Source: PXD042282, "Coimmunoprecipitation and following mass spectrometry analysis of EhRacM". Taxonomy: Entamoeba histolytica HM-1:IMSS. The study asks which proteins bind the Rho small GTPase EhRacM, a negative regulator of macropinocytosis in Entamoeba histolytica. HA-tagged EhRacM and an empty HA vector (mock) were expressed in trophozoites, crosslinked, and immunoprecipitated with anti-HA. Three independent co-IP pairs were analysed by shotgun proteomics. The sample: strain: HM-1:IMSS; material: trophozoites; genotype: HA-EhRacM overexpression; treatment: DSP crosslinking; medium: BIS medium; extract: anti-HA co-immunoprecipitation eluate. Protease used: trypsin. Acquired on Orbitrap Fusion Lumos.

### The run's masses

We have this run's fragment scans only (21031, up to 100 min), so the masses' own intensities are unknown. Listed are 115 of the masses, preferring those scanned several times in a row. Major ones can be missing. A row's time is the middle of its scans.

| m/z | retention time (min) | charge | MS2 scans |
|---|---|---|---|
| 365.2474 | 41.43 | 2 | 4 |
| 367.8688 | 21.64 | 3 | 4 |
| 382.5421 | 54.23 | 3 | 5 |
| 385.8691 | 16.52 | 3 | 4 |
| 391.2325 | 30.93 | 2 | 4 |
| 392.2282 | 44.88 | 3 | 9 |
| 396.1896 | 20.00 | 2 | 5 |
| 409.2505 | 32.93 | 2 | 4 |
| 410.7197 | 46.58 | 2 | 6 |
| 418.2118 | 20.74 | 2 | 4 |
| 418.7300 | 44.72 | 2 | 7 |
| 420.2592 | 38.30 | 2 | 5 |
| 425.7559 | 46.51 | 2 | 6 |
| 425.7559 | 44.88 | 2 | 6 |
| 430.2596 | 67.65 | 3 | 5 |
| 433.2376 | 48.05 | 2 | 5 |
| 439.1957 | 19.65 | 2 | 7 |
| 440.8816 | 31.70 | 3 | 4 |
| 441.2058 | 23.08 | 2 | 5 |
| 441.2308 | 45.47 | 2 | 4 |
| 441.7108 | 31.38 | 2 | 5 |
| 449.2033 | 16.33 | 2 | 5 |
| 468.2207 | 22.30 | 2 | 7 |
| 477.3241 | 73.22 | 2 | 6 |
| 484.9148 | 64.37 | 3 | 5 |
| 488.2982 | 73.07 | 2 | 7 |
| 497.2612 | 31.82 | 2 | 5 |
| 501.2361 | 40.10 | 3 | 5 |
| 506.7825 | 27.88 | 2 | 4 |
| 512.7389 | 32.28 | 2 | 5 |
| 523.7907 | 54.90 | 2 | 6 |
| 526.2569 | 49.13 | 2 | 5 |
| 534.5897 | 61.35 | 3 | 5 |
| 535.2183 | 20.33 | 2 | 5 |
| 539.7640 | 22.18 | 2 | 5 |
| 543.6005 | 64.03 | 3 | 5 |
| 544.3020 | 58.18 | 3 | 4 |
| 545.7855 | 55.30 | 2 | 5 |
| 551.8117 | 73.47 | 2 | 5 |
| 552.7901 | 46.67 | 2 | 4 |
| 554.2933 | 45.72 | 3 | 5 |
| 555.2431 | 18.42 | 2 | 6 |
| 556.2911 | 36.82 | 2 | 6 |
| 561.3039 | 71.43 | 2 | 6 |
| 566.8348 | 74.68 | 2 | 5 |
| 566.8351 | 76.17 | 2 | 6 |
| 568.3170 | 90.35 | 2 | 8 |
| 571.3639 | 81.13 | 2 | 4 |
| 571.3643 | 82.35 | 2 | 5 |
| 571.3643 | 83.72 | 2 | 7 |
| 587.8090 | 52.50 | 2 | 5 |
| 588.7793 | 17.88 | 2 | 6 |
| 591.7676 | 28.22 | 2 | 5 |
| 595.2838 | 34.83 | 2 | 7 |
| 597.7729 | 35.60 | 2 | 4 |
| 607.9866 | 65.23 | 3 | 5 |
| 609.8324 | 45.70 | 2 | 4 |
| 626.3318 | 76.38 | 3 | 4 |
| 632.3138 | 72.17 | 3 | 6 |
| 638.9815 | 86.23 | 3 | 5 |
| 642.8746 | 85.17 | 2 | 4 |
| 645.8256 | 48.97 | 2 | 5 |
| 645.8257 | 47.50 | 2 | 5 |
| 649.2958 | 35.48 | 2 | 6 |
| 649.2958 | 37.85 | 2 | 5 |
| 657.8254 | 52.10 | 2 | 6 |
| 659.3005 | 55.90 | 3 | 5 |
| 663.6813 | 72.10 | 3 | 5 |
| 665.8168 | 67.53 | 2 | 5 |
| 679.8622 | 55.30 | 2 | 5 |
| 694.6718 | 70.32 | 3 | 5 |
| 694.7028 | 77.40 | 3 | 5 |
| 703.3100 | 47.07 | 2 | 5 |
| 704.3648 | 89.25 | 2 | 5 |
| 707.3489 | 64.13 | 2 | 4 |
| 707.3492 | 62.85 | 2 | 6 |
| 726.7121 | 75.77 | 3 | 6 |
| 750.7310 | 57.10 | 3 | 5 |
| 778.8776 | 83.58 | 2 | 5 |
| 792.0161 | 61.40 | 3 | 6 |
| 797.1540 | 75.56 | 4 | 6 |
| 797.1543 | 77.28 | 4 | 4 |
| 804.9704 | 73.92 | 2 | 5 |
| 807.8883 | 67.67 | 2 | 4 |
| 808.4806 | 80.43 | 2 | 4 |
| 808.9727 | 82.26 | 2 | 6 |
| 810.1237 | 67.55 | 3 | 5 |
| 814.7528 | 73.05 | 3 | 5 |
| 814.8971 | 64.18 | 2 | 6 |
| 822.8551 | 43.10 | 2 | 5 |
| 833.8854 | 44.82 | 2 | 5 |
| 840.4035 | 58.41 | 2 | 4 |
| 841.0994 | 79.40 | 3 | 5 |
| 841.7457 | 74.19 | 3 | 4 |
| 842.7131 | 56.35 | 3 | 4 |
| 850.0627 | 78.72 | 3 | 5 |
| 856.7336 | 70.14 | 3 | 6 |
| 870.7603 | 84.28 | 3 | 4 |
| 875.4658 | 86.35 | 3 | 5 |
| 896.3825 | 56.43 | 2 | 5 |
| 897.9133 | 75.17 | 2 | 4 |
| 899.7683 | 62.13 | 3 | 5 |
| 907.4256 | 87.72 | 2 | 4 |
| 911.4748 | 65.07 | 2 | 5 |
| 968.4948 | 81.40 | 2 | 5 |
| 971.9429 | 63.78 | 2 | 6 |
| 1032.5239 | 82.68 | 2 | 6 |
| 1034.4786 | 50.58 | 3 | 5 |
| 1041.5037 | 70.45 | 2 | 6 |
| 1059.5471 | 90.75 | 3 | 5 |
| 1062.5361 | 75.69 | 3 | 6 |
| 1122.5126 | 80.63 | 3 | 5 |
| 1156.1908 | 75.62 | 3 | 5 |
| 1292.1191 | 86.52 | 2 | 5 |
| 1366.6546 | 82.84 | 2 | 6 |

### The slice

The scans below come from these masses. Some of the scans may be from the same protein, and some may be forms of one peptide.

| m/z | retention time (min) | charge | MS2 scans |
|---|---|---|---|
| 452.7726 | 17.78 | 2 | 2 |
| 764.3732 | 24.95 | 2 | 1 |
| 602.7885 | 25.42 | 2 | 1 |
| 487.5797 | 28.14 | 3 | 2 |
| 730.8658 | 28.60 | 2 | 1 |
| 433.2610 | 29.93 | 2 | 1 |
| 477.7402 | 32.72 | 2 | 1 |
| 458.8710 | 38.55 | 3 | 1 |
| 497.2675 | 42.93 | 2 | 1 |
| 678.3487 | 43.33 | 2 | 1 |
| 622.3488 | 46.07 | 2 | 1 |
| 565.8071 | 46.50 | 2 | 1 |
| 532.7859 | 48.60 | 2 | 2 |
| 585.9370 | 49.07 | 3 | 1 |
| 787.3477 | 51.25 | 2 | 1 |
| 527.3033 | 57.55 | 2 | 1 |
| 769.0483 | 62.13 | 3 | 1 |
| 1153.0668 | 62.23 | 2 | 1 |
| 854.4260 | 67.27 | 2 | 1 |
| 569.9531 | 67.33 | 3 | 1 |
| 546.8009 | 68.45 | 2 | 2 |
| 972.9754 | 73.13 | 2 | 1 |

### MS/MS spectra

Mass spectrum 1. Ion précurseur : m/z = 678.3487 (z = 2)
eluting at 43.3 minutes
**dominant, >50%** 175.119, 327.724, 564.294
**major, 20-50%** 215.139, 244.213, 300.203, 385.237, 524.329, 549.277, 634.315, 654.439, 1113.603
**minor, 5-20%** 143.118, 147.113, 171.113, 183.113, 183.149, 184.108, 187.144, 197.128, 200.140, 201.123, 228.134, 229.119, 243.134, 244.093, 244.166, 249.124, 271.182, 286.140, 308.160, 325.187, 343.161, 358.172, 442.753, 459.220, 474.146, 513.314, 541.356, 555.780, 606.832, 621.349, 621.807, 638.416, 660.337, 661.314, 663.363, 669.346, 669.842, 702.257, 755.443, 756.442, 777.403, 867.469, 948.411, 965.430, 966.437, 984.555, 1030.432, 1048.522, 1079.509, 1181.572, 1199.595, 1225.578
Matched peaks:
y1 +R	175.119
y4 +PLR	541.356
y5 +L	654.439
y5^2+	327.724
y6^2+ +D	385.237
y7^2+ +D	442.753
y9^2+ +NE	564.294
y10^2+ +D	621.807
b2 +LD	229.119
b3 +N	343.161
b6 +EDD	702.257
b10	1181.572
y4-17	524.329
y7-17	867.469
y9-17^2+	555.780
y10-17	1225.578
a2	201.123
parent-18^2+	669.346
parent-17^2+	669.842
int. NE	244.093
int. DNED	474.146
Rank 1: LDNEDDLPLRR [0.99]
Source protein: a variant or close relative of Calcium-regulated actin-bundling protein C-terminal domain-containing protein (EHI_004550, C4LYR5)

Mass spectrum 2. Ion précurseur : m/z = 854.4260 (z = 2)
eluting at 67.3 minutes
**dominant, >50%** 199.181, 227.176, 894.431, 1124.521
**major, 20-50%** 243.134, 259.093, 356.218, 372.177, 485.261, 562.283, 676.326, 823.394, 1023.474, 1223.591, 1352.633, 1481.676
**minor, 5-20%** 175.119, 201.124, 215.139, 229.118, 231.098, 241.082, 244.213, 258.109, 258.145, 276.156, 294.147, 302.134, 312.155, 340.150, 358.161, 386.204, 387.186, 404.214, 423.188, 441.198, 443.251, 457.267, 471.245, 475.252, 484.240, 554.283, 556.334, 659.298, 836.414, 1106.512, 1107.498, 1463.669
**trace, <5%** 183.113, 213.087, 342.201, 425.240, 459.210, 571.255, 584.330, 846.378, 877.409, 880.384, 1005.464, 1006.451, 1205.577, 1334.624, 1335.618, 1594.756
Matched peaks:
y2 +EK	276.156
y3 +Q	404.214
y4 +A	475.252
y5 +S	562.283
y6 +N	676.326
y7 +F	823.394
y8 +A	894.431
y9 +E	1023.474
y10 +T	1124.521
y11 +V	1223.591
y12 +E	1352.633
y13 +E	1481.676
y14 +L	1594.756
b2 +IL	227.176
b3 +E	356.218
b4 +E	485.261
b5 +V	584.330
y2-18	258.145
y3-18	386.204
y3-17	387.186
y6-17	659.298
y8-17	877.409
y9-18	1005.464
y9-17	1006.451
y10-18	1106.512
y10-17	1107.498
y11-18	1205.577
y12-18	1334.624
y12-17	1335.618
y13-18	1463.669
a2	199.181
a4	457.267
a5	556.334
int. VT-18	183.113
int. VT	201.124
int. TE-18	213.087
int. LE-28	215.139
int. EV	229.118
int. TE	231.098
int. EE-18	241.082
int. LE	243.134
int. QE	258.109
int. EE	259.093
int. TEA	302.134
int. EEV-18	340.150
int. EEV	358.161
int. LEE	372.177
int. EEVT	459.210
int. LEEV	471.245
Rank 1: ILEEVTEAFNSAQEK [0.99]
Source protein: a variant or close relative of Calcium-regulated actin-bundling protein C-terminal domain-containing protein (EHI_004550, C4LYR5)

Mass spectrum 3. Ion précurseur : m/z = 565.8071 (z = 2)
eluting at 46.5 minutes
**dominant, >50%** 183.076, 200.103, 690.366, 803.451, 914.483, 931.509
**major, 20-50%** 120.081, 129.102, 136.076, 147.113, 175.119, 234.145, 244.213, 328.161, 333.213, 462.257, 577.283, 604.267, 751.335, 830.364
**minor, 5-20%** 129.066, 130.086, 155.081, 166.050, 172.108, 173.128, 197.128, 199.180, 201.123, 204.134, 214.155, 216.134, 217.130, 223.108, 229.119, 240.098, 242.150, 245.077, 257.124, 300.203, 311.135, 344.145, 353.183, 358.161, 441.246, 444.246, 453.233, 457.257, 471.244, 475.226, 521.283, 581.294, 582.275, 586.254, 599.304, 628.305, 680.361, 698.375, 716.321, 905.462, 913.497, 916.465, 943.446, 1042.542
Matched peaks:
y1 +K	147.113
y2 +S	234.145
y3 +V	333.213
y4 +E	462.257
y5 +D	577.283
y6 +L	690.366
y7 +L	803.451
y8 +Q	931.509
b2 +AQ	200.103
b3 +Q	328.161
b4 +L	441.246
y1-18	129.102
y1-17	130.086
y2-18	216.134
y4-18	444.246
y8-18	913.497
y8-17	914.483
y8-18^2+	457.257
y9-17	1042.542
y9-18^2+	521.283
b2-17	183.076
b3-17	311.135
a2	172.108
int. LD-28	201.123
int. QL-28	214.155
int. LD	229.119
int. QL	242.150
int. DE	245.077
int. QQ	257.124
int. DEV	344.145
int. LDE	358.161
int. LLDE	471.244
Rank 1: AQQLLDEVSK [0.99]
Source protein: a variant or close relative of Calcium-regulated actin-bundling protein C-terminal domain-containing protein (EHI_004550, C4LYR5)

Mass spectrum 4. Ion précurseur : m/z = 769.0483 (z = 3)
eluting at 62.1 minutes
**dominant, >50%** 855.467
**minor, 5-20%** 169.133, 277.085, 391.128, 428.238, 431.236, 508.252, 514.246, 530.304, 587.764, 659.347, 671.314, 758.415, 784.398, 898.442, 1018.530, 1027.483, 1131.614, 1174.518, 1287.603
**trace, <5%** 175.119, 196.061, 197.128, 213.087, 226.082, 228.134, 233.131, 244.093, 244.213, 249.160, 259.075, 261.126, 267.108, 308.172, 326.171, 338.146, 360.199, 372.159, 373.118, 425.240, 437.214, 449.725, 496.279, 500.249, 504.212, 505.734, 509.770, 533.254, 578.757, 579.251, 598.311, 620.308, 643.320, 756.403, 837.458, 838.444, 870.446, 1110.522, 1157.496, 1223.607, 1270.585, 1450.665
Matched peaks:
y1 +R	175.119
y3 +GQ	360.199
y4 +A	431.236
y5 +V	530.304
y6 +E	659.347
y7 +V	758.415
y8 +P	855.467
y8^2+	428.238
y9 +Y	1018.530
y9^2+	509.770
y10 +L	1131.614
b3 +AVH	308.172
b4 +E	437.214
b5 +A	508.252
b6 +Y	671.314
b7 +L	784.398
b8 +N	898.442
b8^2+	449.725
b9 +E	1027.483
b9^2+	514.246
b10 +M(+15.99)	1174.518
b10^2+	587.764
b11 +L	1287.603
b12 +Y	1450.665
y8-18	837.458
y8-17	838.444
b9-17^2+	505.734
b10-64	1110.522
b10-17	1157.496
b10-18^2+	578.757
b10-17^2+	579.251
b11-64	1223.607
b11-17	1270.585
a6	643.320
a7	756.403
a8	870.446
int. PV-28	169.133
int. PV	197.128
int. NE-18	226.082
int. LN	228.134
int. M(+15.99)L-28	233.131
int. NE	244.093
int. EM(+15.99)-18	259.075
int. M(+15.99)L	261.126
int. HE	267.108
int. EM(+15.99)	277.085
int. PVE	326.171
int. HEA	338.146
int. NEM(+15.99)-18	373.118
int. NEM(+15.99)	391.128
int. PVEV	425.240
int. PVEVA	496.279
int. LNEM(+15.99)	504.212
Rank 1: AVHEAYLNEM(+15.99)LYPVEVAGQR [0.99]
Source protein: 40S ribosomal protein S7 (EHI_067530, C4M9F9)

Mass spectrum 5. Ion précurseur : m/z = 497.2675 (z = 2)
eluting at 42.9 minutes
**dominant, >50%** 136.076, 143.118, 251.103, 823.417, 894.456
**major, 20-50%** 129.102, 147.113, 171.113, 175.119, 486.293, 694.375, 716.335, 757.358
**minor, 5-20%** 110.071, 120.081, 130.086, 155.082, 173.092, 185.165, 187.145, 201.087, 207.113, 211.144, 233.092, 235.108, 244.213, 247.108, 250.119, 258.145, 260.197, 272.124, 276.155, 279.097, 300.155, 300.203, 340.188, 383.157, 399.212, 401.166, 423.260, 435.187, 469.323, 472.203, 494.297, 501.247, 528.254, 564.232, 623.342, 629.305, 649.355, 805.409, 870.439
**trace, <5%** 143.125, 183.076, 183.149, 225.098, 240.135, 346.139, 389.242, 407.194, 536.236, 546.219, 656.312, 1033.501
Matched peaks:
y1 +K	147.113
y2 +L	260.197
y3 +Y	423.260
y4 +A	494.297
y5 +E	623.342
y6 +A	694.375
y7 +E	823.417
y8 +A	894.456
b2 +VA	171.113
b3 +E	300.155
y1-18	129.102
y1-17	130.086
y7-18	805.409
a2	143.118
int. AE-28	173.092
int. AE-18	183.076
int. AE	201.087
int. AY-28	207.113
int. AY	235.108
int. AEA	272.124
int. AEAE	401.166
int. AEAY	435.187
immonium Y	136.076
Rank 1: VAEAEAYLK [0.99]
Source protein: a variant or close relative of Calcium-regulated actin-bundling protein C-terminal domain-containing protein (EHI_004550, C4LYR5)
Probably co-isolated: VLQNYITQESHR/3 at m/z 496.59, with y1 175.119, y3 399.212, y4 528.254, y5 656.312, y6 757.358, y7 870.439, y8 1033.501

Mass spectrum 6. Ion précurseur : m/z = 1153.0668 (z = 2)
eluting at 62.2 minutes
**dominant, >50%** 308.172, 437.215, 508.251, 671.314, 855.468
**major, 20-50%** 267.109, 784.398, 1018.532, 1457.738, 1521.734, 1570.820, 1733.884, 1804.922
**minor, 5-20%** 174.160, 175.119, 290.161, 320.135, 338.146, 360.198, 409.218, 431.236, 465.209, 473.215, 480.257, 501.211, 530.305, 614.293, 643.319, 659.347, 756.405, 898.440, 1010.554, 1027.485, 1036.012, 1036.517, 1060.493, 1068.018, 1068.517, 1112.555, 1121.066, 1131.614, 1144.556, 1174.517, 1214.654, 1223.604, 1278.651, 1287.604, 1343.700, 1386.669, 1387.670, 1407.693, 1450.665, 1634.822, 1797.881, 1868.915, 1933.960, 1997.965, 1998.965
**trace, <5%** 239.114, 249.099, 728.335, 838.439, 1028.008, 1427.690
The same neutral mass as scan 4, in a different charge state and at about the same time. The peaks in common include scan 4's y1, y3, y4, y5, y6, y8, y9 and y10.
Matched peaks:
y1 +R	175.119
y3 +GQ	360.198
y4 +A	431.236
y5 +V	530.305
y6 +E	659.347
y8 +PV	855.468
y9 +Y	1018.532
y10 +L	1131.614
y11 +M(+15.99)	1278.651
y12 +E	1407.693
y13 +N	1521.734
y14 +L	1634.822
y15 +Y	1797.881
y16 +A	1868.915
y17 +E	1997.965
y18^2+ +H	1068.018
b3 +AVH	308.172
b4 +E	437.215
b5 +A	508.251
b6 +Y	671.314
b7 +L	784.398
b8 +N	898.440
b9 +E	1027.485
b10 +M(+15.99)	1174.517
b11 +L	1287.604
b12 +Y	1450.665
y8-17	838.439
y11-64	1214.654
y12-64	1343.700
y13-64	1457.738
y14-64	1570.820
y15-64	1733.884
y16-64	1804.922
y17-64	1933.960
y18-64^2+	1036.012
b3-18	290.161
b11-64	1223.604
b12-64	1386.669
a4	409.218
a5	480.257
a6	643.319
a7	756.405
parent-64^2+	1121.066
parent-17^2+	1144.556
int. HE-28	239.114
int. HE-18	249.099
int. HE	267.109
int. HEA-18	320.135
int. HEA	338.146
int. HEAY	501.211
y18-64^2+ 13C	1036.517
y18^2+ 13C	1068.517
b12-64 13C	1387.670
y17 13C	1998.965
Rank 1: AVHEAYLNEM(+15.99)LYPVEVAGQR [0.99]
Source protein: 40S ribosomal protein S7 (EHI_067530, C4M9F9)

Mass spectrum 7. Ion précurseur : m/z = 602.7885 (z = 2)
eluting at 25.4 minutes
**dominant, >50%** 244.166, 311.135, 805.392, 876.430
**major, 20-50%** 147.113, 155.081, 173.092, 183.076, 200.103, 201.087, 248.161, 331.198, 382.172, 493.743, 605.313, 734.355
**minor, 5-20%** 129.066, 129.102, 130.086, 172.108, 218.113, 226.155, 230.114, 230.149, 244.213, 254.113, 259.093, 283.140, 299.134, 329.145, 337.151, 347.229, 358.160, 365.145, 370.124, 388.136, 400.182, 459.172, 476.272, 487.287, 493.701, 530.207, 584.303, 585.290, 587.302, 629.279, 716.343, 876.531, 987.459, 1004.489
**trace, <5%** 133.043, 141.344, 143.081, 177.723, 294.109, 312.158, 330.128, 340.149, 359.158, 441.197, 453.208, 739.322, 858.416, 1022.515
Matched peaks:
y1 +K	147.113
y2 +T	248.161
y3 +V	347.229
y4 +E	476.272
y5 +E	605.313
y6 +E	734.355
y7 +A	805.392
y8 +A	876.430
y9 +Q	1004.489
b2 +EA	201.087
b3 +Q	329.145
b4 +A	400.182
y1-18	129.102
y1-17	130.086
y2-18	230.149
y5-18	587.302
y6-18	716.343
y8-18	858.416
y9-17	987.459
y9-18^2+	493.743
b2-18	183.076
b3-18	311.135
b4-18	382.172
b5-18	453.208
a2	173.092
int. AA	143.081
int. AQ-28	172.108
int. AQ	200.103
int. EE	259.093
int. AEE	330.128
int. EEV-18	340.149
int. EEV	358.160
int. EEE-18	370.124
int. EEE	388.136
int. AEEE	459.172
Rank 1: EAQAAEEEVTK [0.99]
Source protein: a variant or close relative of Calcium-regulated actin-bundling protein C-terminal domain-containing protein (EHI_004550, C4LYR5)

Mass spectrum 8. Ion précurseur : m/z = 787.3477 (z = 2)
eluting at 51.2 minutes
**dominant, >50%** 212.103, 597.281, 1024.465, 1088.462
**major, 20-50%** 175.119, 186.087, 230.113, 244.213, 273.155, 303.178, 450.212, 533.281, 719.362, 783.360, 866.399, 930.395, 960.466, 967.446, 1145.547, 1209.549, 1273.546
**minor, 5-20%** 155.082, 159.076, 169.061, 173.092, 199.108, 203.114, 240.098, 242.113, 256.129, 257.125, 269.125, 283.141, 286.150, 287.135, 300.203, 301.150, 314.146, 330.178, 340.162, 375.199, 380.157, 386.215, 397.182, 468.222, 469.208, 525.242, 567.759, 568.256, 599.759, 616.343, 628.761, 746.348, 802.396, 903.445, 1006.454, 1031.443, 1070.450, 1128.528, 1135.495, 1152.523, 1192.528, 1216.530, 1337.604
Matched peaks:
y1 +R	175.119
y2 +Q	303.178
y3 +M(+15.99)	450.212
y4 +F	597.281
y5 +W	783.360
y6 +M(+15.99)	930.395
y7 +T	1031.443
y8 +G	1088.462
y9 +Q	1216.530
y10 +G	1273.546
b2 +AT	173.092
b3 +G	230.113
b4 +A	301.150
y2-17	286.150
y3-64	386.215
y4-64	533.281
y5-64	719.362
y6-64	866.399
y7-64	967.446
y8-64	1024.465
y8-18	1070.450
y9-64	1152.523
y9-18^2+	599.759
y10-64	1209.549
y10-17^2+	628.761
y12-64	1337.604
b2-18	155.082
b3-18	212.103
b4-18	283.141
b5-18	340.162
b6-18	468.222
b6-17	469.208
b7-18	525.242
a4	273.155
int. TG	159.076
int. GQ	186.087
int. AGQ	257.125
int. QGT-18	269.125
int. QGT	287.135
int. GAGQ	314.146
Rank 1: ATGAGQGTM(+15.99)WFM(+15.99)QR [0.99]
Source protein: a variant or close relative of Calcium-regulated actin-bundling protein C-terminal domain-containing protein (EHI_004550, C4LYR5)

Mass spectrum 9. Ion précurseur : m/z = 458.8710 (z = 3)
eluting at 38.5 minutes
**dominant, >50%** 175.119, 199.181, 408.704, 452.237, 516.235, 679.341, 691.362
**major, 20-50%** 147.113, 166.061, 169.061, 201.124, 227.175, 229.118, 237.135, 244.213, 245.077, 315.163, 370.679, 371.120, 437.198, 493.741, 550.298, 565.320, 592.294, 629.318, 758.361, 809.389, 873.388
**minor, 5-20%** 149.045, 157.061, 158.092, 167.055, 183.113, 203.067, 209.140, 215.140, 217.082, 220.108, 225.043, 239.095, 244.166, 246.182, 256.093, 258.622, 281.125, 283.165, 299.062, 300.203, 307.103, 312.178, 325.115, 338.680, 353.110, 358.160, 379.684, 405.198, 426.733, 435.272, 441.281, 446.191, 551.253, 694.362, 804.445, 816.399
Matched peaks:
y1 +R	175.119
y2 +H	312.178
y4 +GM(+15.99)	516.235
y4^2+	258.622
y5 +L	629.318
y5^2+	315.163
y6 +E	758.361
y6^2+	379.684
y7 +D	873.388
y7^2+	437.198
y8^2+ +L	493.741
y9^2+ +D	551.253
y1-17	158.092
y4-64	452.237
y5-64	565.320
y5-64^2+	283.165
y6-64	694.362
y6-18^2+	370.679
y7-64	809.389
y7-64^2+	405.198
b2-18	169.061
b3-18	256.093
b4-18	371.120
int. LDE	358.160
Rank 1: EGSDLDELGM(+15.99)HR [0.99]
Source protein: Calcium-regulated actin-bundling protein C-terminal domain-containing protein (EHI_004550, C4LYR5)
Probably co-isolated: VHEDLFR/2 at m/z 458.24, with b2 237.135, y3 435.272, y4 550.298, y5 679.341, y6 816.399

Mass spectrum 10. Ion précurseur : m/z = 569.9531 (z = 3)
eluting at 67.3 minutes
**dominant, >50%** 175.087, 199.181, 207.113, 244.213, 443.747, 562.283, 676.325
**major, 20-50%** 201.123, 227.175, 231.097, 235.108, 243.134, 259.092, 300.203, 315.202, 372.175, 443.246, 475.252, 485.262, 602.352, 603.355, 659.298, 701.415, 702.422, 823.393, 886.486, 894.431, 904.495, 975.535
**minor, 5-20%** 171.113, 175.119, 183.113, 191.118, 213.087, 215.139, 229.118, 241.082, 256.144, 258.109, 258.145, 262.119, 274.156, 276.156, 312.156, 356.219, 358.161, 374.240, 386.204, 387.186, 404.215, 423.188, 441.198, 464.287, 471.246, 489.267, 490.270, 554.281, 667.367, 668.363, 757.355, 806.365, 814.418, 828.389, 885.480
The same neutral mass as scan 2, at another charge and at about the same time. The peaks in common include scan 2's b4, y2, y3, y4, y5, y6, y7 and y8.
Matched peaks:
y2 +EK	276.156
y3 +Q	404.215
y4 +A	475.252
y5 +S	562.283
y6 +N	676.325
y7 +F	823.393
y8 +A	894.431
b2 +IL	227.175
b3 +E	356.219
b4 +E	485.262
b7 +VTE	814.418
y2-18	258.145
y3-18	386.204
y3-17	387.186
y6-17	659.298
y7-17	806.365
b6-18	667.367
a2	199.181
int. EEV	358.161
int. LEE	372.175
int. LEEV	471.246
Rank 1: ILEEVTEAFNSAQEK [0.99]
Source protein: a variant or close relative of Calcium-regulated actin-bundling protein C-terminal domain-containing protein (EHI_004550, C4LYR5)

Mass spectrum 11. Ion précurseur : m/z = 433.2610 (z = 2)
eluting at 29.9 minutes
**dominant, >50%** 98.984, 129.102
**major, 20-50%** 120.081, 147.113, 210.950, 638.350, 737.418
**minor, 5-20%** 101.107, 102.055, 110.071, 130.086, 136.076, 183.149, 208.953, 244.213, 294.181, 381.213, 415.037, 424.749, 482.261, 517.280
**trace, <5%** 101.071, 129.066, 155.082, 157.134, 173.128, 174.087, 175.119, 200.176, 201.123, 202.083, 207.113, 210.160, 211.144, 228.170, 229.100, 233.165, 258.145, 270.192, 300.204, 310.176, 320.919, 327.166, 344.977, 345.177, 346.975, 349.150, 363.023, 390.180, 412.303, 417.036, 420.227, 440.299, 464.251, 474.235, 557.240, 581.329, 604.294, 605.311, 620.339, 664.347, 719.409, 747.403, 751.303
Matched peaks:
y1 +K	147.113
y2 +F	294.181
y3 +S	381.213
y4 +T	482.261
y5 +V	581.329
y6 +G	638.350
y7 +V	737.418
b2 +KV	228.170
b7	719.409
y1-18	129.102
y1-17	130.086
y4-18	464.251
y6-18	620.339
b2-18	210.160
b2-17	211.144
a1	101.107
a2	200.176
parent-17^2+	424.749
int. GVT	258.145
int. GVTS	345.177
immonium F	120.081
Rank 1: KVGVTSFK [0.99]
Source protein: Calcium-regulated actin-bundling protein C-terminal domain-containing protein (EHI_004550, C4LYR5)

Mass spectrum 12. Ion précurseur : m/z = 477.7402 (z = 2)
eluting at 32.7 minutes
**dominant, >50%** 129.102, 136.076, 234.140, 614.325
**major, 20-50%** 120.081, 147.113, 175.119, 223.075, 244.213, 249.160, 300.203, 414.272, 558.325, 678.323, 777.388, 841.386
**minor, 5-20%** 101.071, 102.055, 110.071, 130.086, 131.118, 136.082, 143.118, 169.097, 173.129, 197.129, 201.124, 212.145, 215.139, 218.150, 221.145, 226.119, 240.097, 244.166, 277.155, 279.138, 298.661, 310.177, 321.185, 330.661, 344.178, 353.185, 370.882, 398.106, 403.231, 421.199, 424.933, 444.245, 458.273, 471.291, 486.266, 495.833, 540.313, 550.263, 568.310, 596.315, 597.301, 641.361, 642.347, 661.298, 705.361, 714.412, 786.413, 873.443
Matched peaks:
y1 +R	175.119
y3 +LD	403.231
y4 +M(+15.99)	550.263
y5 +Q	678.323
y6 +Y	841.386
y6^2+	421.199
b2 +IY	277.155
y4-64	486.266
y5-64	614.325
y5-17	661.298
y5-18^2+	330.661
y6-64	777.388
a2	249.160
immonium Q	101.071
immonium Y	136.076
Rank 1: IYQM(+15.99)LDR [0.99]
Source protein: RNA polymerase II subunit A C-terminal domain phosphatase SSU72 (EHI_027340, C4M1T3)

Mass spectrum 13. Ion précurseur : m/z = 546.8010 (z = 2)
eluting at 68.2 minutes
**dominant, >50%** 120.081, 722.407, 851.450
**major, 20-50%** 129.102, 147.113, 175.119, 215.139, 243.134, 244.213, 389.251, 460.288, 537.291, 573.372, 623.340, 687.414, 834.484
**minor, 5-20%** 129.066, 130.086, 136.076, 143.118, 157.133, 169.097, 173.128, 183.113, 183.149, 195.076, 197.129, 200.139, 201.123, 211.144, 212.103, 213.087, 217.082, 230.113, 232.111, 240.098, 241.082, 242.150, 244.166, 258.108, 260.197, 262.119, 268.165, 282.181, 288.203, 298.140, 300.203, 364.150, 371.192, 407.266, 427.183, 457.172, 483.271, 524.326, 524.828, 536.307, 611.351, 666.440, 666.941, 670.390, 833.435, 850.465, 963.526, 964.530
Matched peaks:
y1 +K	147.113
y2 +L	260.197
y3 +F	407.266
y4 +E	536.307
y5 +S	623.340
y6 +V	722.407
y7 +E	851.450
y8 +I	964.530
b2 +GA	129.066
b3 +I	242.150
b4 +E	371.192
y1-18	129.102
y1-17	130.086
y3-18	389.251
y7-18	833.435
int. SEF	364.150
immonium F	120.081
Rank 1: GAIEVSEFLK [0.99]
Source protein: RNA polymerase II subunit A C-terminal domain phosphatase SSU72 (EHI_027340, C4M1T3)

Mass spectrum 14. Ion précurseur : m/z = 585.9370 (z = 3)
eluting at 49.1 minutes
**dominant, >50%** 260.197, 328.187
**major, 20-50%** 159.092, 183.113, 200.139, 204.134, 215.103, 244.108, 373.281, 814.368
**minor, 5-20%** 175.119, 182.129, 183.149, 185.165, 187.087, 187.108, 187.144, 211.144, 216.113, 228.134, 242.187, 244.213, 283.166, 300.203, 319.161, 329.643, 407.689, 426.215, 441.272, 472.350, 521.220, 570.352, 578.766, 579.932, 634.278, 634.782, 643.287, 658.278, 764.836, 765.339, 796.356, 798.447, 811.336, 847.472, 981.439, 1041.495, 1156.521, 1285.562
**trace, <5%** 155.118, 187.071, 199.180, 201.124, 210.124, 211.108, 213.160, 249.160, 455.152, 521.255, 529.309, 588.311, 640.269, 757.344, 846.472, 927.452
Matched peaks:
y2 +GK	204.134
y3 +D	319.161
y5 +SD	521.220
y6 +H	658.278
y6^2+	329.643
y7 +V	757.344
y8 +G	814.368
y8^2+	407.689
y9 +I	927.452
y11 +GG	1041.495
y11^2+	521.255
y12 +D	1156.521
y12^2+	578.766
y13 +E	1285.562
y13^2+	643.287
y15^2+ +GW	764.836
b2 +QV	228.134
y2-17	187.108
y6-18	640.269
y8-18	796.356
y13-18^2+	634.278
b2-18	210.124
b2-17	211.108
b8-18	811.336
b10-18	981.439
a2	200.139
parent-18^3+	579.932
int. HSDD	455.152
immonium W	159.092
y13-18^2+ 13C	634.782
y15^2+ 13C	765.339
Rank 1: QVGWEDGGIGVHSDDGK [0.99]
Source protein: B30.2/SPRY domain-containing protein (EHI_116470, C4MBL8)

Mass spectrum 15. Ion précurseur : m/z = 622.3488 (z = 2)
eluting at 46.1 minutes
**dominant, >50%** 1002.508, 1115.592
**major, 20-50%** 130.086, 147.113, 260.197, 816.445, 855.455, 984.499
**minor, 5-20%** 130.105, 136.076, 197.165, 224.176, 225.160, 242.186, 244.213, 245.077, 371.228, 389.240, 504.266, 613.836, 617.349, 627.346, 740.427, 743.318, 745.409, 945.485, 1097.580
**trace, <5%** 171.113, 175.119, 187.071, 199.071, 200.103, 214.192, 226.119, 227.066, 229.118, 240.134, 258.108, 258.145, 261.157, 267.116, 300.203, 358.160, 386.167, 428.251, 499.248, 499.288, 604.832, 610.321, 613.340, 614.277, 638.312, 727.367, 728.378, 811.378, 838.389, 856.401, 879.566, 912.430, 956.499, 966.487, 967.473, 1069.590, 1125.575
Matched peaks:
y1 +K	147.113
y2 +I	260.197
y3 +E	389.240
y6 +NIE	745.409
y8 +QE	1002.508
y9 +I	1115.592
b2 +KI	242.186
b4 +QE	499.288
b7 +NIE	855.455
b8 +E	984.499
b9 +I	1097.580
y1-17	130.086
y3-18	371.228
y6-17	728.378
b2-18	224.176
b2-17	225.160
b8-18	966.487
b8-17	967.473
a2	214.192
a8	956.499
a9	1069.590
parent-17^2+	613.836
int. QE	258.108
Rank 1: KIQENIEEIK [0.99]
Source protein: Uncharacterized protein (EHI_133940, C4M1M4)

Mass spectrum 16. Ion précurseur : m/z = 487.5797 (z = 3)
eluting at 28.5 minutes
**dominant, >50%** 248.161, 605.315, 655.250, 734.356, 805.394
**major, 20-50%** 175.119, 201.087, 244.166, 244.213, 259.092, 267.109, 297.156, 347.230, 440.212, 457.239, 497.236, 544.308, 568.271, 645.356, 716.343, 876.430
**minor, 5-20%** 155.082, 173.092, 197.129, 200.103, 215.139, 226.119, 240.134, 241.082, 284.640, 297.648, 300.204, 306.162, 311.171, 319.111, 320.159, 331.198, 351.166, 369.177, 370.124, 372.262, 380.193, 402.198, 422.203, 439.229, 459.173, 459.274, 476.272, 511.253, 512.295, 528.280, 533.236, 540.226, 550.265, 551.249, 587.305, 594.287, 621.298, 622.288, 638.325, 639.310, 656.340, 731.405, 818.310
Relative to scan 7, this peptide measures about 256.15 Da heavier. The peaks in common include that scan's y2, y3, y4, y5, y6, y7 and y8. Shifted by that mass: that scan's b2 to 457.239 (b4 here), b4 to 656.340 (b6 here).
Matched peaks:
y2 +TK	248.161
y3 +V	347.230
y4 +E	476.272
y5 +E	605.315
y6 +E	734.356
y7 +A	805.394
y8 +A	876.430
y11^3+ +EAQ	402.198
b4	457.239
b6 +QA	656.340
y5-18	587.305
y6-18	716.343
b2-17	240.134
b3-17	369.177
b4-18	439.229
b4-17	440.212
b5-17	568.271
b5-17^2+	284.640
b6-18	638.325
b6-17	639.310
b6-17^2+	320.159
int. EA-28	173.092
int. AQ	200.103
int. EA	201.087
int. EE-18	241.082
int. EE	259.092
int. AEEE	459.173
Rank 1: QKEAQAAEEEVTK [0.99]
Source protein: a variant or close relative of Calcium-regulated actin-bundling protein C-terminal domain-containing protein (EHI_004550, C4LYR5)
Probably co-isolated: HEIC(+57.02)DYTGDKPK/3 at m/z 488.23, with y2 244.166, b2 267.109, y3 372.262, b3 380.193, b4 540.226, y5 544.308, y6 645.356, b5 655.250, b6 818.310

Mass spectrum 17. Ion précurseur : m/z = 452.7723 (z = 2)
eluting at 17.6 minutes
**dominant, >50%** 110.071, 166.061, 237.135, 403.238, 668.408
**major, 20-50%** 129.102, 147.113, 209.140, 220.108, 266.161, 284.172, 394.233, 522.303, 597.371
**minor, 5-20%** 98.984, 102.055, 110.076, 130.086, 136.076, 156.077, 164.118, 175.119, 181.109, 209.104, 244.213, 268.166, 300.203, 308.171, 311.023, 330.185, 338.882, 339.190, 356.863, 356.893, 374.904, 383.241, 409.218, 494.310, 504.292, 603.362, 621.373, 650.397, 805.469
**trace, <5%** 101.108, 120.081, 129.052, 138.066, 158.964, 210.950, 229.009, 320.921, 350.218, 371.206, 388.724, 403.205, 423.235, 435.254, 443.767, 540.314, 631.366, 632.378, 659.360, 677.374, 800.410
Matched peaks:
y1 +K	147.113
y2 +H	284.172
y3 +V	383.241
y5 +TL	597.371
y6 +A	668.408
y7 +H	805.469
y7^2+	403.238
b2 +VH	237.135
b3 +A	308.171
b4 +T	409.218
b5 +L	522.303
b6 +V	621.373
y1-18	129.102
y1-17	130.086
y2-18	266.161
y6-18	650.397
y7-18^2+	394.233
b5-18	504.292
b6-18	603.362
a2	209.140
a5	494.310
parent-18^2+	443.767
int. HA-28	181.109
int. HA	209.104
int. LVH	350.218
int. HATL	423.235
immonium K	101.108
immonium H	110.071
Rank 1: VHATLVHK [0.99]
Source protein: 40S ribosomal protein S7 (EHI_067530, C4M9F9)

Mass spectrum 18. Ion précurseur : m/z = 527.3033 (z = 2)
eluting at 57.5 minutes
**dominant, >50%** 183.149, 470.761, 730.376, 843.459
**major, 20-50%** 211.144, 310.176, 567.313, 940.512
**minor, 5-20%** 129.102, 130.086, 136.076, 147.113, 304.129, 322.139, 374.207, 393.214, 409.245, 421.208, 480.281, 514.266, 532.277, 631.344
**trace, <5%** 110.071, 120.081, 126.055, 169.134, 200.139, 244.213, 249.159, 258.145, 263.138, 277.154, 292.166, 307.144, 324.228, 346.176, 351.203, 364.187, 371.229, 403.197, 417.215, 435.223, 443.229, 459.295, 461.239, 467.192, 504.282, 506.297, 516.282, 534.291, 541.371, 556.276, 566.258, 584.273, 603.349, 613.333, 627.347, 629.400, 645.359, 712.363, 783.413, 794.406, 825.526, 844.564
Matched peaks:
y1 +K	147.113
y2 +Y	310.176
y3 +V	409.245
y4 +A	480.281
y5 +S	567.313
y6 +Y	730.376
y7 +I	843.459
y8 +P	940.512
y8^2+	470.761
b2 +LP	211.144
b3 +I	324.228
b6 +YSA	645.359
y1-18	129.102
y1-17	130.086
y2-18	292.166
y6-18	712.363
b6-18	627.347
a2	183.149
int. IY-28	249.159
int. SAV	258.145
int. VY	263.138
int. IY	277.154
int. YSA-18	304.129
int. YSA	322.139
int. IYS-18	346.176
int. IYS	364.187
int. PIY	374.207
int. YSAV	421.208
int. IYSA	435.223
int. PIYS	461.239
int. PIYSA	532.277
int. PIYSAV	631.344
immonium Y	136.076
Rank 1: LPIYSAVYK [0.99]
Source protein: 40S ribosomal protein S7 (EHI_067530, C4M9F9)

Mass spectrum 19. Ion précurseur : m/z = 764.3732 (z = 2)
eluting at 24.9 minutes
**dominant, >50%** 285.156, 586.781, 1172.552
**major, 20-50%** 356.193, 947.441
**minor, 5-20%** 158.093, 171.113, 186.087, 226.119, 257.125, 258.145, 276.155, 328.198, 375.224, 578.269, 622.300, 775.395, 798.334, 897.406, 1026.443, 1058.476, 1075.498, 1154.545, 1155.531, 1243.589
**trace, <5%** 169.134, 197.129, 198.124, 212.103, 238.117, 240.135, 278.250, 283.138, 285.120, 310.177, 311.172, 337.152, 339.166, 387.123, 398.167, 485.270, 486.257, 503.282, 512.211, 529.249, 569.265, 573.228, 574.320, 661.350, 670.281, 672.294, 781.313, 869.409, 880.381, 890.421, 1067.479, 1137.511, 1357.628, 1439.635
Matched peaks:
y2 +EK	276.155
y3 +V	375.224
y4 +Q	503.282
y5 +A	574.320
y6 +S	661.350
y7 +N	775.395
y8 +D	890.421
y9 +G	947.441
y10 +Q	1075.498
y11 +P	1172.552
y11^2+	586.781
y12 +A	1243.589
y12^2+	622.300
y13 +N	1357.628
b2 +VA	171.113
b3 +N	285.156
b4 +A	356.193
y2-18	258.145
y4-18	485.270
y4-17	486.257
y10-17	1058.476
y10-18^2+	529.249
y11-18	1154.545
y11-17	1155.531
y11-17^2+	578.269
b4-17	339.166
a4	328.198
int. AN-28	158.093
int. AN	186.087
int. PQ-28	198.124
int. PQ	226.119
int. ANA	257.125
int. NAP	283.138
int. PQGD	398.167
int. PQGDN	512.211
Rank 1: VANAPQGDNSAQVEK [0.99]
Source protein: a variant or close relative of Calcium-regulated actin-bundling protein C-terminal domain-containing protein (EHI_004550, C4LYR5)

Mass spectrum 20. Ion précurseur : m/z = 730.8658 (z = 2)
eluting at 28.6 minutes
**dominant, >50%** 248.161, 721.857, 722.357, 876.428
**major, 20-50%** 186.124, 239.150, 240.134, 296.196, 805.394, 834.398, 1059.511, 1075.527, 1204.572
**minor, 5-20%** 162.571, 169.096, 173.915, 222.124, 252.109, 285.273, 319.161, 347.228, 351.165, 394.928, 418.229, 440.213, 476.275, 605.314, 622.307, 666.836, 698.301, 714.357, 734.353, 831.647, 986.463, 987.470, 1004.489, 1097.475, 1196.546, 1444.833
Same neutral mass as scan 16, at another charge and at about the same time. The peaks in common include scan 16's y2, y3, y4, y5, y6, y7 and y8.
Matched peaks:
y2 +TK	248.161
y3 +V	347.228
y4 +E	476.275
y5 +E	605.314
y6 +E	734.353
y7 +A	805.394
y8 +A	876.428
y9 +Q	1004.489
y10 +A	1075.527
y11 +E	1204.572
y12^2+ +K	666.836
y9-17	987.470
b2-18	239.150
b2-17	240.134
b4-17	440.213
b10-17	1097.475
b11-17	1196.546
parent-18^2+	721.857
parent-17^2+	722.357
Rank 1: QKEAQAAEEEVTK [0.99]
Source protein: a variant or close relative of Calcium-regulated actin-bundling protein C-terminal domain-containing protein (EHI_004550, C4LYR5)

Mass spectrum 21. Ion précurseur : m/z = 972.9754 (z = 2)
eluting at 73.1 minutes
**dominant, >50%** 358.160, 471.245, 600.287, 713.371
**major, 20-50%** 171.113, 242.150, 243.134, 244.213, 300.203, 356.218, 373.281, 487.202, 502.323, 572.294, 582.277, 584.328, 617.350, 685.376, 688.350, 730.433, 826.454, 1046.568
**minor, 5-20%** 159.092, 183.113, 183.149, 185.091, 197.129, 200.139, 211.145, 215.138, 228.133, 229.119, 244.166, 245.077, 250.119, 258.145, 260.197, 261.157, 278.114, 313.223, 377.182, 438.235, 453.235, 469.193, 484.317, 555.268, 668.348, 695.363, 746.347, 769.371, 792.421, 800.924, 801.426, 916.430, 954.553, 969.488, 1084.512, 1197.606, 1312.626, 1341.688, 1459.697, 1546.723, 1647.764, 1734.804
Matched peaks:
y3 +YQK	438.235
y6 +TTE	769.371
y8 +SL	969.488
y9 +D	1084.512
y10 +L	1197.606
y11 +D	1312.626
y12 +F	1459.697
y13 +S	1546.723
y14 +T	1647.764
y15 +S	1734.804
y16^2+ +P	916.430
b2 +LP	211.145
y2-17	258.145
a2	183.149
Rank 1: LPSTSFDLDSLTTEYQK [0.90]
Source protein: CCR4-NOT transcription complex subunit 11 (EHI_027650, C4M1V1)

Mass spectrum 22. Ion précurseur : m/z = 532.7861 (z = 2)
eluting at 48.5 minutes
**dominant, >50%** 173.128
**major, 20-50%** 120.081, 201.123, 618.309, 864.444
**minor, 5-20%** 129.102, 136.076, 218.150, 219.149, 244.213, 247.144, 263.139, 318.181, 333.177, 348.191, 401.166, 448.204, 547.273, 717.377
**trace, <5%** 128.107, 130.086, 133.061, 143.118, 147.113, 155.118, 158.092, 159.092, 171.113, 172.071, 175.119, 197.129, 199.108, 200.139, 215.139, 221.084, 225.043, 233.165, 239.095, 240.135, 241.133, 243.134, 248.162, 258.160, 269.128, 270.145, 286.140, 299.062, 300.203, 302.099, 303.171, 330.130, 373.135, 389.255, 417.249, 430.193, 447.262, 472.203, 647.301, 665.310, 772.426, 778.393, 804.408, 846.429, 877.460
Matched peaks:
y1 +K	147.113
y2 +A	218.150
y3 +D	333.177
y4 +D	448.204
y5 +V	547.273
y6 +A	618.309
y7 +V	717.377
y8 +F	864.444
b2 +TV	201.123
b3 +F	348.191
b4 +V	447.262
y1-18	129.102
y1-17	130.086
y2-18	200.139
y4-18	430.193
y8-18	846.429
a2	173.128
int. VA-28	143.118
int. VA	171.113
int. VF-28	219.149
int. VF	247.144
int. AVD	286.140
int. DDA	302.099
int. FVA	318.181
int. VDD	330.130
int. AVDD	401.166
int. VFVA	417.249
immonium F	120.081
Rank 1: TVFVAVDDAK [0.99]
Source protein: 40S ribosomal protein S7 (EHI_067530, C4M9F9)

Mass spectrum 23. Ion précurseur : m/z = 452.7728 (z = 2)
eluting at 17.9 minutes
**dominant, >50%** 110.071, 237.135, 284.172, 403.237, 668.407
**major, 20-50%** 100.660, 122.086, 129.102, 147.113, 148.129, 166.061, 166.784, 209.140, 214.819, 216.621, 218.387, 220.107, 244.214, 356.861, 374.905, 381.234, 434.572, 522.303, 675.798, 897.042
Same precursor as scan 17 and at about the same time. Shared peaks include that scan's b2, b5, y1, y2, y6 and y7^2+.
Matched peaks:
y1 +K	147.113
y2 +H	284.172
y6	668.407
y7^2+ +H	403.237
b2 +VH	237.135
b5 +ATL	522.303
y1-18	129.102
a2	209.140
immonium H	110.071
Rank 1: VHATLVHK [0.99]
Source protein: 40S ribosomal protein S7 (EHI_067530, C4M9F9)

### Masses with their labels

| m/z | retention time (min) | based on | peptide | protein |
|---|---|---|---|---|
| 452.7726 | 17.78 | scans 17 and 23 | VHATLVHK | 40S ribosomal protein S7 (C4M9F9) |
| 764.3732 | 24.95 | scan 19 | VANAPQGDNSAQVEK | a variant or close relative of Calcium-regulated actin-bundling protein C-terminal domain-containing protein (C4LYR5) |
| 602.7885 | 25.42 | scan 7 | EAQAAEEEVTK | a variant or close relative of Calcium-regulated actin-bundling protein C-terminal domain-containing protein (C4LYR5) |
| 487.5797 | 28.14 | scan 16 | QKEAQAAEEEVTK | a variant or close relative of Calcium-regulated actin-bundling protein C-terminal domain-containing protein (C4LYR5) |
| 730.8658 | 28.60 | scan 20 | QKEAQAAEEEVTK | a variant or close relative of Calcium-regulated actin-bundling protein C-terminal domain-containing protein (C4LYR5) |
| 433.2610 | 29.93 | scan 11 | KVGVTSFK | Calcium-regulated actin-bundling protein C-terminal domain-containing protein (C4LYR5) |
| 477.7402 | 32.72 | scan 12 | IYQM(+15.99)LDR | RNA polymerase II subunit A C-terminal domain phosphatase SSU72 (C4M1T3) |
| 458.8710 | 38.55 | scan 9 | EGSDLDELGM(+15.99)HR | Calcium-regulated actin-bundling protein C-terminal domain-containing protein (C4LYR5) |
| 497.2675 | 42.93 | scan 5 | VAEAEAYLK | a variant or close relative of Calcium-regulated actin-bundling protein C-terminal domain-containing protein (C4LYR5) |
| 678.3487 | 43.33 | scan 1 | LDNEDDLPLRR | a variant or close relative of Calcium-regulated actin-bundling protein C-terminal domain-containing protein (C4LYR5) |
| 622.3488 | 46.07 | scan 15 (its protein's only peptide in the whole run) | KIQENIEEIK | Uncharacterized protein (C4M1M4) (rests on one peptide) |
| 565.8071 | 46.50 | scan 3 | AQQLLDEVSK | a variant or close relative of Calcium-regulated actin-bundling protein C-terminal domain-containing protein (C4LYR5) |
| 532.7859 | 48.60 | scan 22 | TVFVAVDDAK | 40S ribosomal protein S7 (C4M9F9) |
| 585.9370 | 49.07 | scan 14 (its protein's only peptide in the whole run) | QVGWEDGGIGVHSDDGK | B30.2/SPRY domain-containing protein (C4MBL8) (rests on one peptide) |
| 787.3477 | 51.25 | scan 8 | ATGAGQGTM(+15.99)WFM(+15.99)QR | a variant or close relative of Calcium-regulated actin-bundling protein C-terminal domain-containing protein (C4LYR5) |
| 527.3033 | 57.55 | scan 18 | LPIYSAVYK | 40S ribosomal protein S7 (C4M9F9) |
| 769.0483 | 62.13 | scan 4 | AVHEAYLNEM(+15.99)LYPVEVAGQR | 40S ribosomal protein S7 (C4M9F9) |
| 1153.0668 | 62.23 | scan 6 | AVHEAYLNEM(+15.99)LYPVEVAGQR | 40S ribosomal protein S7 (C4M9F9) |
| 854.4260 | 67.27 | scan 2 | ILEEVTEAFNSAQEK | a variant or close relative of Calcium-regulated actin-bundling protein C-terminal domain-containing protein (C4LYR5) |
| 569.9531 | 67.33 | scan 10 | ILEEVTEAFNSAQEK | a variant or close relative of Calcium-regulated actin-bundling protein C-terminal domain-containing protein (C4LYR5) |
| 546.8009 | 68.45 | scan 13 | GAIEVSEFLK | RNA polymerase II subunit A C-terminal domain phosphatase SSU72 (C4M1T3) |
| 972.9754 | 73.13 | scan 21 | LPSTSFDLDSLTTEYQK | CCR4-NOT transcription complex subunit 11 (C4M1V1) |

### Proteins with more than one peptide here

- Scans 1, 2, 3, 5, 7, 8, 9, 10, 11, 16, 19 and 20: 10 peptides of Calcium-regulated actin-bundling protein C-terminal domain-containing protein (EHI_004550, C4LYR5) or of its close relatives.
- Scans 4, 6, 17, 18, 22 and 23: 4 peptides of 40S ribosomal protein S7 (EHI_067530, C4M9F9). These scans cover residues 126-153, 160-169 and 178-186 of its 201 residues.
- Scans 12 and 13: 2 peptides of RNA polymerase II subunit A C-terminal domain phosphatase SSU72 (EHI_027340, C4M1T3). These scans cover residues 88-94 and 158-167 of its 201 residues.